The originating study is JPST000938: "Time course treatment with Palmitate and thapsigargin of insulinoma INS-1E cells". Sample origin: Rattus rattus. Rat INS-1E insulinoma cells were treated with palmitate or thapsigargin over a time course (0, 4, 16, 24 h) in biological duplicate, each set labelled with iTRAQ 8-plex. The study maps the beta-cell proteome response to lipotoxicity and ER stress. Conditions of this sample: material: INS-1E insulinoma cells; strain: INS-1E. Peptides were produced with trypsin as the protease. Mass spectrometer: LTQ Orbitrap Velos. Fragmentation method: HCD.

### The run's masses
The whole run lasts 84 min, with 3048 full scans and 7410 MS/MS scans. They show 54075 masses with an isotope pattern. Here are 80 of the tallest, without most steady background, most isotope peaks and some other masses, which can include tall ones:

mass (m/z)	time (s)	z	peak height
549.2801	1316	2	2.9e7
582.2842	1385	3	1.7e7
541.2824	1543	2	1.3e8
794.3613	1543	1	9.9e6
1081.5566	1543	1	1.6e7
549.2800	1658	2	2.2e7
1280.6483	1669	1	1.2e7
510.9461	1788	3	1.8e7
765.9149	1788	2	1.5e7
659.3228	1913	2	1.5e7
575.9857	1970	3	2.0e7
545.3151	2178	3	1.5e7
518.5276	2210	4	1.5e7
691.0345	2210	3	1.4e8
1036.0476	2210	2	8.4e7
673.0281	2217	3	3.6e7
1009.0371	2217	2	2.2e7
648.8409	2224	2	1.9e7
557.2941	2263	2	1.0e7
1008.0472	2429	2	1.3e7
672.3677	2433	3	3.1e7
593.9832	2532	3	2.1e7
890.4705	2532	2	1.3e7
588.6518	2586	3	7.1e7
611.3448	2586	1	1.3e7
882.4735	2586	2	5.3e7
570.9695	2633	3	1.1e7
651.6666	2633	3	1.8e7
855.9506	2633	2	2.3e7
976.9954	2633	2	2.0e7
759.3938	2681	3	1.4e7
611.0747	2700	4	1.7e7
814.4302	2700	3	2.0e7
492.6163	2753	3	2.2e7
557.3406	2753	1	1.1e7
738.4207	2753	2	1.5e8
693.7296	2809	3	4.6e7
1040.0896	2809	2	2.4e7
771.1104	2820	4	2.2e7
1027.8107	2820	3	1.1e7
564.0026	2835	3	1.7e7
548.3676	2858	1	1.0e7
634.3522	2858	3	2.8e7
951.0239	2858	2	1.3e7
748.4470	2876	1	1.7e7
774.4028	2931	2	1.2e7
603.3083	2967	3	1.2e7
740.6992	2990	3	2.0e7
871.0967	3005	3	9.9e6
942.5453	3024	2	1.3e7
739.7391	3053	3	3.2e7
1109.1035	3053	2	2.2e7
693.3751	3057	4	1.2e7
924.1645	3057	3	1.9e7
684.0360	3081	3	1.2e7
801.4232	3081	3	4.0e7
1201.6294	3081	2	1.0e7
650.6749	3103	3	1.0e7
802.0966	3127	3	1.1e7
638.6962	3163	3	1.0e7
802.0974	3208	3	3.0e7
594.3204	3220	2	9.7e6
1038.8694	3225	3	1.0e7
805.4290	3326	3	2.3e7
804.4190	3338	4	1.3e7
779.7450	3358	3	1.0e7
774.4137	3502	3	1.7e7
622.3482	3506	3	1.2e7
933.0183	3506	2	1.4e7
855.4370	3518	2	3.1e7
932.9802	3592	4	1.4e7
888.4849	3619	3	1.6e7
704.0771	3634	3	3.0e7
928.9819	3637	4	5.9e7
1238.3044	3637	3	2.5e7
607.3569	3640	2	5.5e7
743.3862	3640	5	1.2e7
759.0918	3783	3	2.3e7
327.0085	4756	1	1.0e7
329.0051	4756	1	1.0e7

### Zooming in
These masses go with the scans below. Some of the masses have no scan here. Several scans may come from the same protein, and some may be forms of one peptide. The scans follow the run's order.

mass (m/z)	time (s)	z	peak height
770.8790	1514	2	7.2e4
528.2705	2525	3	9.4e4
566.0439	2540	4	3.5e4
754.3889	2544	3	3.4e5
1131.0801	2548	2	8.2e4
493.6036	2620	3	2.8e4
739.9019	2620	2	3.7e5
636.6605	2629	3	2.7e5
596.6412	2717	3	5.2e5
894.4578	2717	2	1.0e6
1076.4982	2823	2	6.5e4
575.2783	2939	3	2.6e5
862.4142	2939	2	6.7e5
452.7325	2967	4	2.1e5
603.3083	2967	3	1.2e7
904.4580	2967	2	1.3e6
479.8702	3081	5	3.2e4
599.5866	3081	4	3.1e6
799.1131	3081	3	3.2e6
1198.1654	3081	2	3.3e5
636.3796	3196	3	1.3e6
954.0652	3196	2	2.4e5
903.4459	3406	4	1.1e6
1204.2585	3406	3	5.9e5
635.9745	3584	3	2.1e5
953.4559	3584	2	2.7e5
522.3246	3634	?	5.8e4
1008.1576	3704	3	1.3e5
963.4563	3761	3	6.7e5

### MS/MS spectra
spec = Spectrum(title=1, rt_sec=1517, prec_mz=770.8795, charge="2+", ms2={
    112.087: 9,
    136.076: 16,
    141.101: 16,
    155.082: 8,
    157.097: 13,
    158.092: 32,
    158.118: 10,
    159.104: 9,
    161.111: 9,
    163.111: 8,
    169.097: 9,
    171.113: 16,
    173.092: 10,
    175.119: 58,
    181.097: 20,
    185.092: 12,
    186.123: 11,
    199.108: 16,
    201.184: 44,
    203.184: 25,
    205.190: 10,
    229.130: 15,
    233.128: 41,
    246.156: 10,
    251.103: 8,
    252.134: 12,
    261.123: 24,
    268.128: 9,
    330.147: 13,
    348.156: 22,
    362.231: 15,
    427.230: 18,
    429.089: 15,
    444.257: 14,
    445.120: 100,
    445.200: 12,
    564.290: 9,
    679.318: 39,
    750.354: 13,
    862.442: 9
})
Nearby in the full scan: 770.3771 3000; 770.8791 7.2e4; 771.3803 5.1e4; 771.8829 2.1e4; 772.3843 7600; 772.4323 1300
Top hit: [iTRAQ8plex]-GSDDAPYSPTAR (99%)
Ion assignments: 175.119 y1 +R | 246.156 y2 +A | 444.257 y4 +PT | 862.442 y8 | 362.231 b1 +[iTRAQ8plex]-G | 564.290 b3 +SD | 679.318 b4 +D | 750.354 b5 +A | 158.092 y1-NH3 | 229.130 y2-NH3 | 427.230 y4-NH3 | 330.147 internal-PYS-H2O | 348.156 internal-PYS | 445.200 internal-PYSP | 112.087 imm R-NH3 | 136.076 imm Y

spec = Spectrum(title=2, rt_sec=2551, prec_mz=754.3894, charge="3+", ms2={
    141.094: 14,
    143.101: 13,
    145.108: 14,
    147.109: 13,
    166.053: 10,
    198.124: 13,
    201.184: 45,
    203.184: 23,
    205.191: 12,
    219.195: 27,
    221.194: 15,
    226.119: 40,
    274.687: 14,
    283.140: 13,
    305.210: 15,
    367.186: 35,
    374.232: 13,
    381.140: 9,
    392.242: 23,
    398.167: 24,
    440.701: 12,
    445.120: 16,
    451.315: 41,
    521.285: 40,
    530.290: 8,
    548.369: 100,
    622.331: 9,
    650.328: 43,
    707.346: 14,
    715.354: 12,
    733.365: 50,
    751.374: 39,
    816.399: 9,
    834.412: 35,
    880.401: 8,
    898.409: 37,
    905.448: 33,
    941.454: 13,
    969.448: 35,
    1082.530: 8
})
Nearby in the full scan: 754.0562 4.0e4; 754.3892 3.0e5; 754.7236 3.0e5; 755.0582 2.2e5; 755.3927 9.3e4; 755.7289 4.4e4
Top hit: [iTRAQ8plex]-SEETM[Oxidation]ALPQGDSFPK[iTRAQ8plex] (99%)
Ion assignments: 451.315 y1 +K[iTRAQ8plex] | 548.369 y2 +P | 274.687 y2^2+ | 392.242 b1 +[iTRAQ8plex]-S | 521.285 b2 +E | 650.328 b3 +E | 751.374 b4 +T | 898.409 b5 +M[Oxidation] | 969.448 b6 +A | 1082.530 b7 +L | 733.365 b4-H2O | 834.412 b5-CH4SO | 880.401 b5-H2O | 905.448 b6-CH4SO | 622.331 a3 | 941.454 a6 | 198.124 internal-PQ-CO | 226.119 internal-PQ | 283.140 internal-PQG | 398.167 internal-PQGD | 305.210 whole tag

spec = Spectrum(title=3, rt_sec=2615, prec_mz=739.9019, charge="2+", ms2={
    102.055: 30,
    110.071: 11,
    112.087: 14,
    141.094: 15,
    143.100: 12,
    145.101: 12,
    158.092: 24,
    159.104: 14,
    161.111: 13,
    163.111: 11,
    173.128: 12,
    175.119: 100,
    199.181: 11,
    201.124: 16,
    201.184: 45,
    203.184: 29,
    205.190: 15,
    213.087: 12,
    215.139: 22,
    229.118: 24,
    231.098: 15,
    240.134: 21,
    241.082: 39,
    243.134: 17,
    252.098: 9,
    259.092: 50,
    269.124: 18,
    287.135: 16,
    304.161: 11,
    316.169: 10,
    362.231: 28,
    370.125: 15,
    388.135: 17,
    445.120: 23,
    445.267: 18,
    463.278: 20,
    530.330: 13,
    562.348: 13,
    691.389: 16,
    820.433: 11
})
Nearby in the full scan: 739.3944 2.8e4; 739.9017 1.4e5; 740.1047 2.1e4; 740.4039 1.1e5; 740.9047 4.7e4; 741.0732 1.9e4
Top hit: [iTRAQ8plex]-GTVEEEIIER (99%)
Ion assignments: 175.119 y1 +R | 304.161 y2 +E | 530.330 y4 +II | 362.231 b1 +[iTRAQ8plex]-G | 463.278 b2 +T | 562.348 b3 +V | 691.389 b4 +E | 820.433 b5 +E | 158.092 y1-NH3 | 287.135 y2-NH3 | 445.267 b2-H2O | 370.125 internal-EEE-H2O | 388.135 internal-EEE | 102.055 imm E | 112.087 imm R-NH3

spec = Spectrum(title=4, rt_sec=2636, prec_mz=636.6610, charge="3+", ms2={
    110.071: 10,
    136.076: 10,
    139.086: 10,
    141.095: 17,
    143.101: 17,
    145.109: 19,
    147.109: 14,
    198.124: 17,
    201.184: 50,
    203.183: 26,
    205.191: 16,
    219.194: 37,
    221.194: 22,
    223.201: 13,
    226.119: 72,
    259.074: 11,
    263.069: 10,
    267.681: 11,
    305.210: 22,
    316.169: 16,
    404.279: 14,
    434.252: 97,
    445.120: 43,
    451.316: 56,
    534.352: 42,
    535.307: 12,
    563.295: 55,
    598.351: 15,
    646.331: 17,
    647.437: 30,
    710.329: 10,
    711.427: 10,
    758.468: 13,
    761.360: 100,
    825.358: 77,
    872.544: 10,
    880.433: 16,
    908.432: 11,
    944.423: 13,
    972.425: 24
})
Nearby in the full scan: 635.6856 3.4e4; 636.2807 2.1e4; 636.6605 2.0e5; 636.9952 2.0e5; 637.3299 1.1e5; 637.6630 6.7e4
Top hit: [iTRAQ8plex]-EEM[Oxidation]DFPQLM[Oxidation]K[iTRAQ8plex] (99%)
Ion assignments: 451.316 y1 +K[iTRAQ8plex] | 598.351 y2 +M[Oxidation] | 711.427 y3 +L | 434.252 b1 +[iTRAQ8plex]-E | 563.295 b2 +E | 710.329 b3 +M[Oxidation] | 825.358 b4 +D | 972.425 b5 +F | 534.352 y2-CH4SO | 647.437 y3-CH4SO | 872.544 y5-CH4SO | 646.331 b3-CH4SO | 761.360 b4-CH4SO | 908.432 b5-CH4SO | 944.423 a5 | 305.210 whole tag

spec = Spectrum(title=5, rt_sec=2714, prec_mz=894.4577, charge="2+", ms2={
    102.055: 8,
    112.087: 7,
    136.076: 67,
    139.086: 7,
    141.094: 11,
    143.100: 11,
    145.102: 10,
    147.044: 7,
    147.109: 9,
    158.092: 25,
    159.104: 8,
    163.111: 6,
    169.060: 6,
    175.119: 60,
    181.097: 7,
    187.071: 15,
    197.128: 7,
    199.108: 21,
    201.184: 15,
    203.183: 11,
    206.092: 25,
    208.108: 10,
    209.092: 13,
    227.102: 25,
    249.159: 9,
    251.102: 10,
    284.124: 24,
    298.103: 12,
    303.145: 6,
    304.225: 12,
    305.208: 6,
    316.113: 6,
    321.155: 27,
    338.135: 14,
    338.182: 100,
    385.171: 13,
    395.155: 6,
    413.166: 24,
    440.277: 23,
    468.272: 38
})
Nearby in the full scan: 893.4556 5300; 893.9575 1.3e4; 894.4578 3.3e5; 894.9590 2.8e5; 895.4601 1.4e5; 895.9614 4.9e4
Top hit: [iTRAQ8plex]-YIQPEGEITDYR (90%)
Ion assignments: 175.119 y1 +R | 338.182 y2 +Y | 468.272 b1 +[iTRAQ8plex]-Y | 158.092 y1-NH3 | 321.155 y2-NH3 | 440.277 a1 | 169.060 internal-EG-H2O | 187.071 internal-EG | 199.108 internal-PE-CO | 209.092 internal-PE-H2O | 227.102 internal-PE | 284.124 internal-PEG | 298.103 internal-EGE-H2O | 316.113 internal-EGE | 413.166 internal-PEGE | 102.055 imm E | 112.087 imm R-NH3 | 136.076 imm Y | 305.208 whole tag

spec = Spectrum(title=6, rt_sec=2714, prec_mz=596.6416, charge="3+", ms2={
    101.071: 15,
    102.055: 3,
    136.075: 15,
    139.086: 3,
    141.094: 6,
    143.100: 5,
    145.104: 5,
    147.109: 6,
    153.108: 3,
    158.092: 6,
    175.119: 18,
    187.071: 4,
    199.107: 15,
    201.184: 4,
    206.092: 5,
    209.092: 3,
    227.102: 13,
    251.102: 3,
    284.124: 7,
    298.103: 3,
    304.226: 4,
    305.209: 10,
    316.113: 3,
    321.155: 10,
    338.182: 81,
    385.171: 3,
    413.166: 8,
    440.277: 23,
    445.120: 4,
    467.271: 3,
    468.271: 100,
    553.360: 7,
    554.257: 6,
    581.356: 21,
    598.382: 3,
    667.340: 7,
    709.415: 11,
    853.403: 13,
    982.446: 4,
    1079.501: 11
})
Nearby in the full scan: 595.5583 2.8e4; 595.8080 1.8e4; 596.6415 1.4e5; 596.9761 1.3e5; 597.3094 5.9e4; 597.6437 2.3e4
The same neutral mass as scan 5, at another charge and at about the same time. Shared peaks include scan 5's b1, y1 and y2.
Top hit: [iTRAQ8plex]-YIQPEGEITDYR (99%)
Ion assignments: 175.119 y1 +R | 338.182 y2 +Y | 554.257 y4 +TD | 667.340 y5 +I | 853.403 y7 +GE | 982.446 y8 +E | 1079.501 y9 +P | 468.271 b1 +[iTRAQ8plex]-Y | 581.356 b2 +I | 709.415 b3 +Q | 158.092 y1-NH3 | 321.155 y2-NH3 | 440.277 a1 | 553.360 a2 | 187.071 internal-EG | 199.107 internal-PE-CO | 209.092 internal-PE-H2O | 227.102 internal-PE | 284.124 internal-PEG | 298.103 internal-EGE-H2O | 316.113 internal-EGE | 413.166 internal-PEGE | 101.071 imm Q | 102.055 imm E | 136.075 imm Y | 305.209 whole tag

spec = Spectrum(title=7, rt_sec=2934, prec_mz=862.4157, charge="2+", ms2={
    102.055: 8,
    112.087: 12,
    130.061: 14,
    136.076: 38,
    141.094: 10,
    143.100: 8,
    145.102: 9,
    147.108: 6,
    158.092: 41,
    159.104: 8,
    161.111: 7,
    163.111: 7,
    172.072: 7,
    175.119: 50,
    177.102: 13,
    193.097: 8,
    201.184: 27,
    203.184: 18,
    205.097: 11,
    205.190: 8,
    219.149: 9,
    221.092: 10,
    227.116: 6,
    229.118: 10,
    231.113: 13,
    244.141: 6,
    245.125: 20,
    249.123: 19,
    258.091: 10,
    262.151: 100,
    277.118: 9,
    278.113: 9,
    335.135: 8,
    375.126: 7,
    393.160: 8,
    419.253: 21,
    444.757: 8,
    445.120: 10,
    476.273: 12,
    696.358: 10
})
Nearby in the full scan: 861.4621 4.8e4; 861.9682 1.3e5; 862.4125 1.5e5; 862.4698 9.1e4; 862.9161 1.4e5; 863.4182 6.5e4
Top hit: [iTRAQ8plex]-NGYGFVEFEDSR (90%)
Ion assignments: 175.119 y1 +R | 262.151 y2 +S | 419.253 b1 +[iTRAQ8plex]-N | 476.273 b2 +G | 696.358 b4 +YG | 158.092 y1-NH3 | 244.141 y2-H2O | 245.125 y2-NH3 | 177.102 internal-GF-CO | 193.097 internal-GY-CO | 205.097 internal-GF | 221.092 internal-GY | 229.118 internal-VE | 249.123 internal-EF-CO | 277.118 internal-EF | 278.113 internal-GYG | 102.055 imm E | 112.087 imm R-NH3 | 136.076 imm Y

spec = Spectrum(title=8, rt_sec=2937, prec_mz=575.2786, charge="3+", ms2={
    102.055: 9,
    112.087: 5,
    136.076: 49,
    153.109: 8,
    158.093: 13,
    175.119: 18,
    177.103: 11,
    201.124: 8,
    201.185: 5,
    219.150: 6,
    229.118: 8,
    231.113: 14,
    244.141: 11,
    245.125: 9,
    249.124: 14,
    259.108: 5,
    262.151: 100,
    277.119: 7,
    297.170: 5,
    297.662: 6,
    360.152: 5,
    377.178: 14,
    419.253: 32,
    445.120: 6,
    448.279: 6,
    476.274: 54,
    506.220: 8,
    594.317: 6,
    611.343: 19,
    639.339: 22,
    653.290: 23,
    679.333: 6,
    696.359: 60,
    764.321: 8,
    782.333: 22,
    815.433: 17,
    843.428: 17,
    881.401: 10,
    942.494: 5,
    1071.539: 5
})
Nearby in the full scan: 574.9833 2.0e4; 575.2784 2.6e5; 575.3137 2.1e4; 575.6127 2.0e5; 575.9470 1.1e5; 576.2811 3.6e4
Same neutral mass as scan 7, at another charge and at about the same time. Shared peaks include that scan's b1, b2, b4, y1 and y2.
Top hit: [iTRAQ8plex]-NGYGFVEFEDSR (99%)
Ion assignments: 175.119 y1 +R | 262.151 y2 +S | 377.178 y3 +D | 506.220 y4 +E | 653.290 y5 +F | 782.333 y6 +E | 881.401 y7 +V | 419.253 b1 +[iTRAQ8plex]-N | 476.274 b2 +G | 639.339 b3 +Y | 696.359 b4 +G | 843.428 b5 +F | 942.494 b6 +V | 1071.539 b7 +E | 158.093 y1-NH3 | 244.141 y2-H2O | 245.125 y2-NH3 | 360.152 y3-NH3 | 764.321 y6-H2O | 679.333 b4-NH3 | 448.279 a2 | 611.343 a3 | 815.433 a5 | 201.124 internal-VE-CO | 229.118 internal-VE | 249.124 internal-EF-CO | 259.108 internal-EF-H2O | 277.119 internal-EF | 102.055 imm E | 112.087 imm R-NH3 | 136.076 imm Y

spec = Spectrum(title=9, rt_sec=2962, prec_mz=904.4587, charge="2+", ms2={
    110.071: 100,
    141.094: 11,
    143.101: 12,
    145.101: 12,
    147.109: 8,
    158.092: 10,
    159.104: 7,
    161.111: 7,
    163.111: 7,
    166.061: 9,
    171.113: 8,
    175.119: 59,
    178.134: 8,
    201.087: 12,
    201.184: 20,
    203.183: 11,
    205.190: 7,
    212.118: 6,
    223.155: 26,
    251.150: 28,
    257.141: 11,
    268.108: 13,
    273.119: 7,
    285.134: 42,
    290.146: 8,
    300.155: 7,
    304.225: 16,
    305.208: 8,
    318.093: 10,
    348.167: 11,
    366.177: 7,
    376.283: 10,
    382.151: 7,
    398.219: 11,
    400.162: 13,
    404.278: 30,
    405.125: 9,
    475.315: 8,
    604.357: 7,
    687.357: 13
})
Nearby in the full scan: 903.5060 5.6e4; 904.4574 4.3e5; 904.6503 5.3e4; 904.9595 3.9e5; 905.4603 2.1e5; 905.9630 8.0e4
Top hit: [iTRAQ8plex]-VAELSSDDFHLDR (99%)
Ion assignments: 175.119 y1 +R | 290.146 y2 +D | 687.357 y5 +FHL | 404.278 b1 +[iTRAQ8plex]-V | 475.315 b2 +A | 604.357 b3 +E | 158.092 y1-NH3 | 273.119 y2-NH3 | 376.283 a1 | 201.087 internal-AE | 223.155 internal-HL-CO | 251.150 internal-HL | 257.141 internal-FH-CO | 285.134 internal-FH | 318.093 internal-SDD | 366.177 internal-HLD | 398.219 internal-FHL | 400.162 internal-DFH | 405.125 internal-SSDD | 110.071 imm H | 305.208 whole tag

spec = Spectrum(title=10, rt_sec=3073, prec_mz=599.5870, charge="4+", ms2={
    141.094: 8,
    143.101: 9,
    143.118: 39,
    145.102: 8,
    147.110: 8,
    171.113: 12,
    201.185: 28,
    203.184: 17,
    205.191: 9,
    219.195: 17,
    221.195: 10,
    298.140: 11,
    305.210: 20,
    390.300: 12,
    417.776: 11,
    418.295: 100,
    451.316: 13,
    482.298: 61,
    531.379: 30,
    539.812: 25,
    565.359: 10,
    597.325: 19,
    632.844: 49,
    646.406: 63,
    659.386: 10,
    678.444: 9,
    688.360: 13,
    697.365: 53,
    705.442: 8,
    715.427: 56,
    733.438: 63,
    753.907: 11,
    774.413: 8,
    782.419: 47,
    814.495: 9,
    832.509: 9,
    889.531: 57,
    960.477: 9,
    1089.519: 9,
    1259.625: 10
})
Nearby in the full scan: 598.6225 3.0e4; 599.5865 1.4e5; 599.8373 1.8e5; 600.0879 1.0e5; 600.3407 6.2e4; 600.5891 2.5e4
Top hit: [iTRAQ8plex]-ILDSVGIEADDERLNK[iTRAQ8plex] (99%)
Ion assignments: 451.316 y1 +K[iTRAQ8plex] | 565.359 y2 +N | 678.444 y3 +L | 417.776 y4^2+ +R | 482.298 y5^2+ +E | 539.812 y6^2+ +D | 597.325 y7^2+ +D | 632.844 y8^2+ +A | 697.365 y9^2+ +E | 753.907 y10^2+ +I | 782.419 y11^2+ +G | 418.295 b1 +[iTRAQ8plex]-I | 531.379 b2 +L | 646.406 b3 +D | 733.438 b4 +S | 832.509 b5 +V | 889.531 b6 +G | 688.360 y9-H2O^2+ | 715.427 b4-H2O | 814.495 b5-H2O | 390.300 a1 | 705.442 a4 | 143.118 internal-GI-CO | 171.113 internal-GI | 305.210 whole tag

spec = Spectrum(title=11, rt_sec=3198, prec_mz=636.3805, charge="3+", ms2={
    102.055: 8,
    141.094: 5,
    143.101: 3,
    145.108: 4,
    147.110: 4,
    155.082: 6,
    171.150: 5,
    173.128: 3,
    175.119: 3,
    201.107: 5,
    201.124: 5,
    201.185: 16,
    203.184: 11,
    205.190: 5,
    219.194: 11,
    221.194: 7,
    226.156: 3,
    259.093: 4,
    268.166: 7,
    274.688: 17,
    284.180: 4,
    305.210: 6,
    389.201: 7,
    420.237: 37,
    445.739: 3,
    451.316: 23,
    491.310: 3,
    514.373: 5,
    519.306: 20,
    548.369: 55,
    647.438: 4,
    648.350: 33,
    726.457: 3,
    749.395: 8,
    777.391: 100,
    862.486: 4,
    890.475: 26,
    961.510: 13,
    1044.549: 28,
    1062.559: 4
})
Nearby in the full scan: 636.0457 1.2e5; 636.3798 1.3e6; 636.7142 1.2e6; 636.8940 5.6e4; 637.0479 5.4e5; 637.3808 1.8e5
Top hit: [iTRAQ8plex]-DVEEIATVVVPK[iTRAQ8plex] (99%)
Ion assignments: 451.316 y1 +K[iTRAQ8plex] | 548.369 y2 +P | 274.688 y2^2+ | 647.438 y3 +V | 420.237 b1 +[iTRAQ8plex]-D | 519.306 b2 +V | 648.350 b3 +E | 777.391 b4 +E | 890.475 b5 +I | 961.510 b6 +A | 1062.559 b7 +T | 1044.549 b7-H2O | 491.310 a2 | 749.395 a4 | 862.486 a5 | 173.128 internal-TV-CO | 201.124 internal-TV | 259.093 internal-EE | 102.055 imm E | 305.210 whole tag

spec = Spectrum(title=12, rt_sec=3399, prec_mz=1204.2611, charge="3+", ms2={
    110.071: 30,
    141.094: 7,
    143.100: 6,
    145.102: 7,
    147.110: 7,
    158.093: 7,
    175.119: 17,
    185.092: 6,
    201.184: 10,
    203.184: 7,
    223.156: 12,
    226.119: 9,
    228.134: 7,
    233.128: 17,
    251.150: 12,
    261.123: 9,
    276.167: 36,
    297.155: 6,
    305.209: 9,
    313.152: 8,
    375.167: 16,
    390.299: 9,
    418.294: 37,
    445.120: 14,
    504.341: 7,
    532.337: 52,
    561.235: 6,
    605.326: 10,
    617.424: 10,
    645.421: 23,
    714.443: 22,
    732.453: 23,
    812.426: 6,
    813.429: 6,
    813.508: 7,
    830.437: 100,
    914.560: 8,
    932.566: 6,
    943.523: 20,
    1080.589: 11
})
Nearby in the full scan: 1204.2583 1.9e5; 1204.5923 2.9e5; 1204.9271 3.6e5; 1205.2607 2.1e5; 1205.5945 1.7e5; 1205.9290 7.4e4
Top hit: [iTRAQ8plex]-LNLSVTTPYNADFDGDEM[Oxidation]NLHLPQSLETR (90%)
Ion assignments: 175.119 y1 +R | 276.167 y2 +T | 605.326 y5 +SLE | 830.437 y7 +PQ | 943.523 y8 +L | 1080.589 y9 +H | 418.294 b1 +[iTRAQ8plex]-L | 532.337 b2 +N | 645.421 b3 +L | 732.453 b4 +S | 932.566 b6 +VT | 158.093 y1-NH3 | 812.426 y7-H2O | 813.429 y7-NH3 | 714.443 b4-H2O | 813.508 b5-H2O | 914.560 b6-H2O | 390.299 a1 | 504.341 a2 | 617.424 a3 | 223.156 internal-LH-CO | 226.119 internal-PQ | 228.134 internal-NL | 233.128 internal-PY-CO | 251.150 internal-LH | 261.123 internal-PY | 313.152 internal-PQS | 375.167 internal-PYN | 561.235 internal-PYNAD | 110.071 imm H | 305.209 whole tag

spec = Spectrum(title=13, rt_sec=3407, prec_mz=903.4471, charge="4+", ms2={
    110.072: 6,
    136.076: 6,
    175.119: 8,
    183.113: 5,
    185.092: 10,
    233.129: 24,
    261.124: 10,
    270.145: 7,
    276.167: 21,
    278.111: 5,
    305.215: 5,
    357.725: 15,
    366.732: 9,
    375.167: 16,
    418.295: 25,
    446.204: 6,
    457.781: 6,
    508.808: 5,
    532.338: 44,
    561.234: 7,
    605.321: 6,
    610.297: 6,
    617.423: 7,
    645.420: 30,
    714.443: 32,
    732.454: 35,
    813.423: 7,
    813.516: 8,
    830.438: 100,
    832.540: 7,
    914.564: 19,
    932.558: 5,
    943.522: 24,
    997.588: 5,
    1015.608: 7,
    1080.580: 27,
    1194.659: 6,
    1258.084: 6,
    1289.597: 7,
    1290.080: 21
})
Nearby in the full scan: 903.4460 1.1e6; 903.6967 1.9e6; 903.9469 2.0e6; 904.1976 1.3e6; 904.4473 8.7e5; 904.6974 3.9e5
The same neutral mass as scan 12, in a different charge state and at about the same time. Shared peaks include scan 12's b4, b6, y1, y2, y5, y7, y8 and y9.
Top hit: [iTRAQ8plex]-LNLSVTTPYNADFDGDEM[Oxidation]NLHLPQSLETR (90%)
Ion assignments: 175.119 y1 +R | 276.167 y2 +T | 605.321 y5 +SLE | 830.438 y7 +PQ | 943.522 y8 +L | 1080.580 y9 +H | 1289.597 y22^2+ | 418.295 b1 +[iTRAQ8plex]-L | 532.338 b2 +N | 645.420 b3 +L | 732.454 b4 +S | 932.558 b6 +VT | 813.423 y7-NH3 | 714.443 b4-H2O | 813.516 b5-H2O | 914.564 b6-H2O | 1015.608 b7-H2O | 617.423 a3 | 233.129 internal-PY-CO | 261.124 internal-PY | 278.111 internal-YN | 375.167 internal-PYN | 446.204 internal-PYNA | 561.234 internal-PYNAD | 110.072 imm H | 136.076 imm Y | 305.215 whole tag | 1290.080 y22^2+ isotope

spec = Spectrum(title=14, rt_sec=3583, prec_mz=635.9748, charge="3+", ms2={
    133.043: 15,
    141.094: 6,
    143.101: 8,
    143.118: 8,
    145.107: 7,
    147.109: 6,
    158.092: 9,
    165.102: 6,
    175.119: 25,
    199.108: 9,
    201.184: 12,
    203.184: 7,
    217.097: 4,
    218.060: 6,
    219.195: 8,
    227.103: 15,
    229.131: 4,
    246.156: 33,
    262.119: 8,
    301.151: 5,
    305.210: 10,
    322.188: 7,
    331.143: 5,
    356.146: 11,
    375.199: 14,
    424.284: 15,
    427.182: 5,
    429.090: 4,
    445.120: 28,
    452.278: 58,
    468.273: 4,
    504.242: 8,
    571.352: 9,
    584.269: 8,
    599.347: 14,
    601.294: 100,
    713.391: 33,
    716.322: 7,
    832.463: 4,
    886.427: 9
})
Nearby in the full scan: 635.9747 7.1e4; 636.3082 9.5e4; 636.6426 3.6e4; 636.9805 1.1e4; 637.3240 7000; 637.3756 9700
Top hit: [iTRAQ8plex]-FFNFC[Carbamidomethyl]GLDPEEAR (99%)
Ion assignments: 175.119 y1 +R | 246.156 y2 +A | 375.199 y3 +E | 504.242 y4 +E | 601.294 y5 +P | 301.151 y5^2+ | 716.322 y6 +D | 886.427 y8 +GL | 452.278 b1 +[iTRAQ8plex]-F | 599.347 b2 +F | 713.391 b3 +N | 158.092 y1-NH3 | 229.131 y2-NH3 | 584.269 y5-NH3 | 424.284 a1 | 571.352 a2 | 199.108 internal-PE-CO | 218.060 internal-C[Carbamidomethyl]G | 227.103 internal-PE | 262.119 internal-FN | 331.143 internal-C[Carbamidomethyl]GL | 356.146 internal-PEE | 427.182 internal-PEEA | 133.043 imm C(cam) | 305.210 whole tag

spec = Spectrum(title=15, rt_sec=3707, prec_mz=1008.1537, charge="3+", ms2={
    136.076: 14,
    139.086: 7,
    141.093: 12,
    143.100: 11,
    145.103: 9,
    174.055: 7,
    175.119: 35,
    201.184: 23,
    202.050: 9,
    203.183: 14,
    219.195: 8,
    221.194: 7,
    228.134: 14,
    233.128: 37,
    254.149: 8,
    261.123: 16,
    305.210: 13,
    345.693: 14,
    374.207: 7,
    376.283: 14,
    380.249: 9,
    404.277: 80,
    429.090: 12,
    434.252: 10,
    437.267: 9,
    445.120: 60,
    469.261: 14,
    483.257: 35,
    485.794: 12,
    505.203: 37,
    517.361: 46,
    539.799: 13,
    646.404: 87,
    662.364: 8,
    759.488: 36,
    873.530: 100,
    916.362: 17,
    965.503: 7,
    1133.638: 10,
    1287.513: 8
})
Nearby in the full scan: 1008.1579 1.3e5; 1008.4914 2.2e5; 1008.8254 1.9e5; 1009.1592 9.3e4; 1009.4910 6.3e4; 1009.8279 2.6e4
Top hit: [iTRAQ8plex]-VIEINPYLLGTM[Oxidation]AGGAADC[Carbamidomethyl]SFW[Dioxidation]ER (40%)
Ion assignments: 175.119 y1 +R | 916.362 y6 | 1287.513 y11 | 404.277 b1 +[iTRAQ8plex]-V | 517.361 b2 +I | 646.404 b3 +E | 759.488 b4 +I | 873.530 b5 +N | 1133.638 b7 +PY | 505.203 y3-NH3 | 376.283 a1 | 228.134 internal-IN | 233.128 internal-PY-CO | 261.123 internal-PY | 374.207 internal-PYL | 136.076 imm Y | 305.210 whole tag

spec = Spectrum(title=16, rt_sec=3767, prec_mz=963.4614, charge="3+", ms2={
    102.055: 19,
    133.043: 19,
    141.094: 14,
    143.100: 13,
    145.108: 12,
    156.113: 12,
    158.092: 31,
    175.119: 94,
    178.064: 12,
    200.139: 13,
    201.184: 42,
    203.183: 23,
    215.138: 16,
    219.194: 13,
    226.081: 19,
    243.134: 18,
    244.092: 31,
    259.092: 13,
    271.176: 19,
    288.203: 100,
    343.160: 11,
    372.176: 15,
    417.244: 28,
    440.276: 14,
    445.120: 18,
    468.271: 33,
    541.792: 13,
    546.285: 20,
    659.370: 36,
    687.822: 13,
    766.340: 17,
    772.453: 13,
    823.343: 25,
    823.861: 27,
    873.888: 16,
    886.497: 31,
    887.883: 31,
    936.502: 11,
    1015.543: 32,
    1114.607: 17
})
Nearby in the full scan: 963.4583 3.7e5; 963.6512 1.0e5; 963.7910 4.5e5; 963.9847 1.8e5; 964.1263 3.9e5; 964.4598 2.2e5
Top hit: [iTRAQ8plex]-YSERLEC[Carbamidomethyl]C[Carbamidomethyl]ENEVENIIEEIR (99%)
Ion assignments: 175.119 y1 +R | 288.203 y2 +I | 417.244 y3 +E | 546.285 y4 +E | 659.370 y5 +I | 772.453 y6 +I | 886.497 y7 +N | 1015.543 y8 +E | 1114.607 y9 +V | 468.271 b1 +[iTRAQ8plex]-Y | 541.792 b6^2+ | 766.340 b9^2+ +C[Carbamidomethyl]C[Carbamidomethyl]E | 887.883 b11^2+ +NE | 158.092 y1-NH3 | 271.176 y2-NH3 | 936.502 b5-NH3 | 440.276 a1 | 215.138 internal-LE-CO | 226.081 internal-EN-H2O | 243.134 internal-LE | 244.092 internal-EN | 259.092 internal-EE | 343.160 internal-NEV | 372.176 internal-IEE | 102.055 imm E | 133.043 imm C(cam)

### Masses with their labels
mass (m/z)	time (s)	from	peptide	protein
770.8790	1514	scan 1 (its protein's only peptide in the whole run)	[iTRAQ8plex]-GSDDAPYSPTAR	Phf2 (rests on one peptide)
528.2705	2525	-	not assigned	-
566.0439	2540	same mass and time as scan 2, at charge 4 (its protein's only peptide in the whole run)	[iTRAQ8plex]-SEETM[Oxidation]ALPQGDSFPK[iTRAQ8plex]	Dnmbp (rests on one peptide)
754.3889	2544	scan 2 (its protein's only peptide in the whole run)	[iTRAQ8plex]-SEETM[Oxidation]ALPQGDSFPK[iTRAQ8plex]	Dnmbp (rests on one peptide)
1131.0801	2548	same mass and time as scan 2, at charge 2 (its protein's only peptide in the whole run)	[iTRAQ8plex]-SEETM[Oxidation]ALPQGDSFPK[iTRAQ8plex]	Dnmbp (rests on one peptide)
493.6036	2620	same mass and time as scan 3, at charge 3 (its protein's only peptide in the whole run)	[iTRAQ8plex]-GTVEEEIIER	Chd2 (rests on one peptide)
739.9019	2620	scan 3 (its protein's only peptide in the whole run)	[iTRAQ8plex]-GTVEEEIIER	Chd2 (rests on one peptide)
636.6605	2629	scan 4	[iTRAQ8plex]-EEM[Oxidation]DFPQLM[Oxidation]K[iTRAQ8plex]	Eif3d
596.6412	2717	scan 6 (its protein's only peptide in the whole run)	[iTRAQ8plex]-YIQPEGEITDYR	Isg20 (rests on one peptide)
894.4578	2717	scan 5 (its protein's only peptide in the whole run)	[iTRAQ8plex]-YIQPEGEITDYR	Isg20 (rests on one peptide)
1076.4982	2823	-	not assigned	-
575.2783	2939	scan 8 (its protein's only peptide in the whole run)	[iTRAQ8plex]-NGYGFVEFEDSR	Srsf6 (rests on one peptide)
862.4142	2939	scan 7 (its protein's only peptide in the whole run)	[iTRAQ8plex]-NGYGFVEFEDSR	Srsf6 (rests on one peptide)
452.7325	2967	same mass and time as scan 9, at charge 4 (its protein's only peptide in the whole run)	[iTRAQ8plex]-VAELSSDDFHLDR	Glg1 (rests on one peptide)
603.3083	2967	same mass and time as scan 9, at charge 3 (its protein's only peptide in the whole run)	[iTRAQ8plex]-VAELSSDDFHLDR	Glg1 (rests on one peptide)
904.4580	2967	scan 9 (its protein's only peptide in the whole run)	[iTRAQ8plex]-VAELSSDDFHLDR	Glg1 (rests on one peptide)
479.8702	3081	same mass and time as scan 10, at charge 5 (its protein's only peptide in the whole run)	[iTRAQ8plex]-ILDSVGIEADDERLNK[iTRAQ8plex]	Rplp2 (rests on one peptide)
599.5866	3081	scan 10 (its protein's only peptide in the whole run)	[iTRAQ8plex]-ILDSVGIEADDERLNK[iTRAQ8plex]	Rplp2 (rests on one peptide)
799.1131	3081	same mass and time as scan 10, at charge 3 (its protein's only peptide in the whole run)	[iTRAQ8plex]-ILDSVGIEADDERLNK[iTRAQ8plex]	Rplp2 (rests on one peptide)
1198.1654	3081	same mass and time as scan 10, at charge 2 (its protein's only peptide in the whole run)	[iTRAQ8plex]-ILDSVGIEADDERLNK[iTRAQ8plex]	Rplp2 (rests on one peptide)
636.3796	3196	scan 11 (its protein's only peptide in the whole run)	[iTRAQ8plex]-DVEEIATVVVPK[iTRAQ8plex]	Llph (rests on one peptide)
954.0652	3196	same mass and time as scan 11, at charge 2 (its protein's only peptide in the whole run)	[iTRAQ8plex]-DVEEIATVVVPK[iTRAQ8plex]	Llph (rests on one peptide)
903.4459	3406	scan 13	[iTRAQ8plex]-LNLSVTTPYNADFDGDEM[Oxidation]NLHLPQSLETR	Polr2a
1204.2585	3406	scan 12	[iTRAQ8plex]-LNLSVTTPYNADFDGDEM[Oxidation]NLHLPQSLETR	Polr2a
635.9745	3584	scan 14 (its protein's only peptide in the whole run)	[iTRAQ8plex]-FFNFC[Carbamidomethyl]GLDPEEAR	Fam110a (rests on one peptide)
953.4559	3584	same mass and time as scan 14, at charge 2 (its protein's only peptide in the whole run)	[iTRAQ8plex]-FFNFC[Carbamidomethyl]GLDPEEAR	Fam110a (rests on one peptide)
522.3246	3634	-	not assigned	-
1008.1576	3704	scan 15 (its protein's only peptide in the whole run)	[iTRAQ8plex]-VIEINPYLLGTM[Oxidation]AGGAADC[Carbamidomethyl]SFW[Dioxidation]ER (only a guess)	Psmb5, if the peptide is right (rests on one peptide)
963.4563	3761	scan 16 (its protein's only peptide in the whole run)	[iTRAQ8plex]-YSERLEC[Carbamidomethyl]C[Carbamidomethyl]ENEVENIIEEIR	Nub1 (rests on one peptide)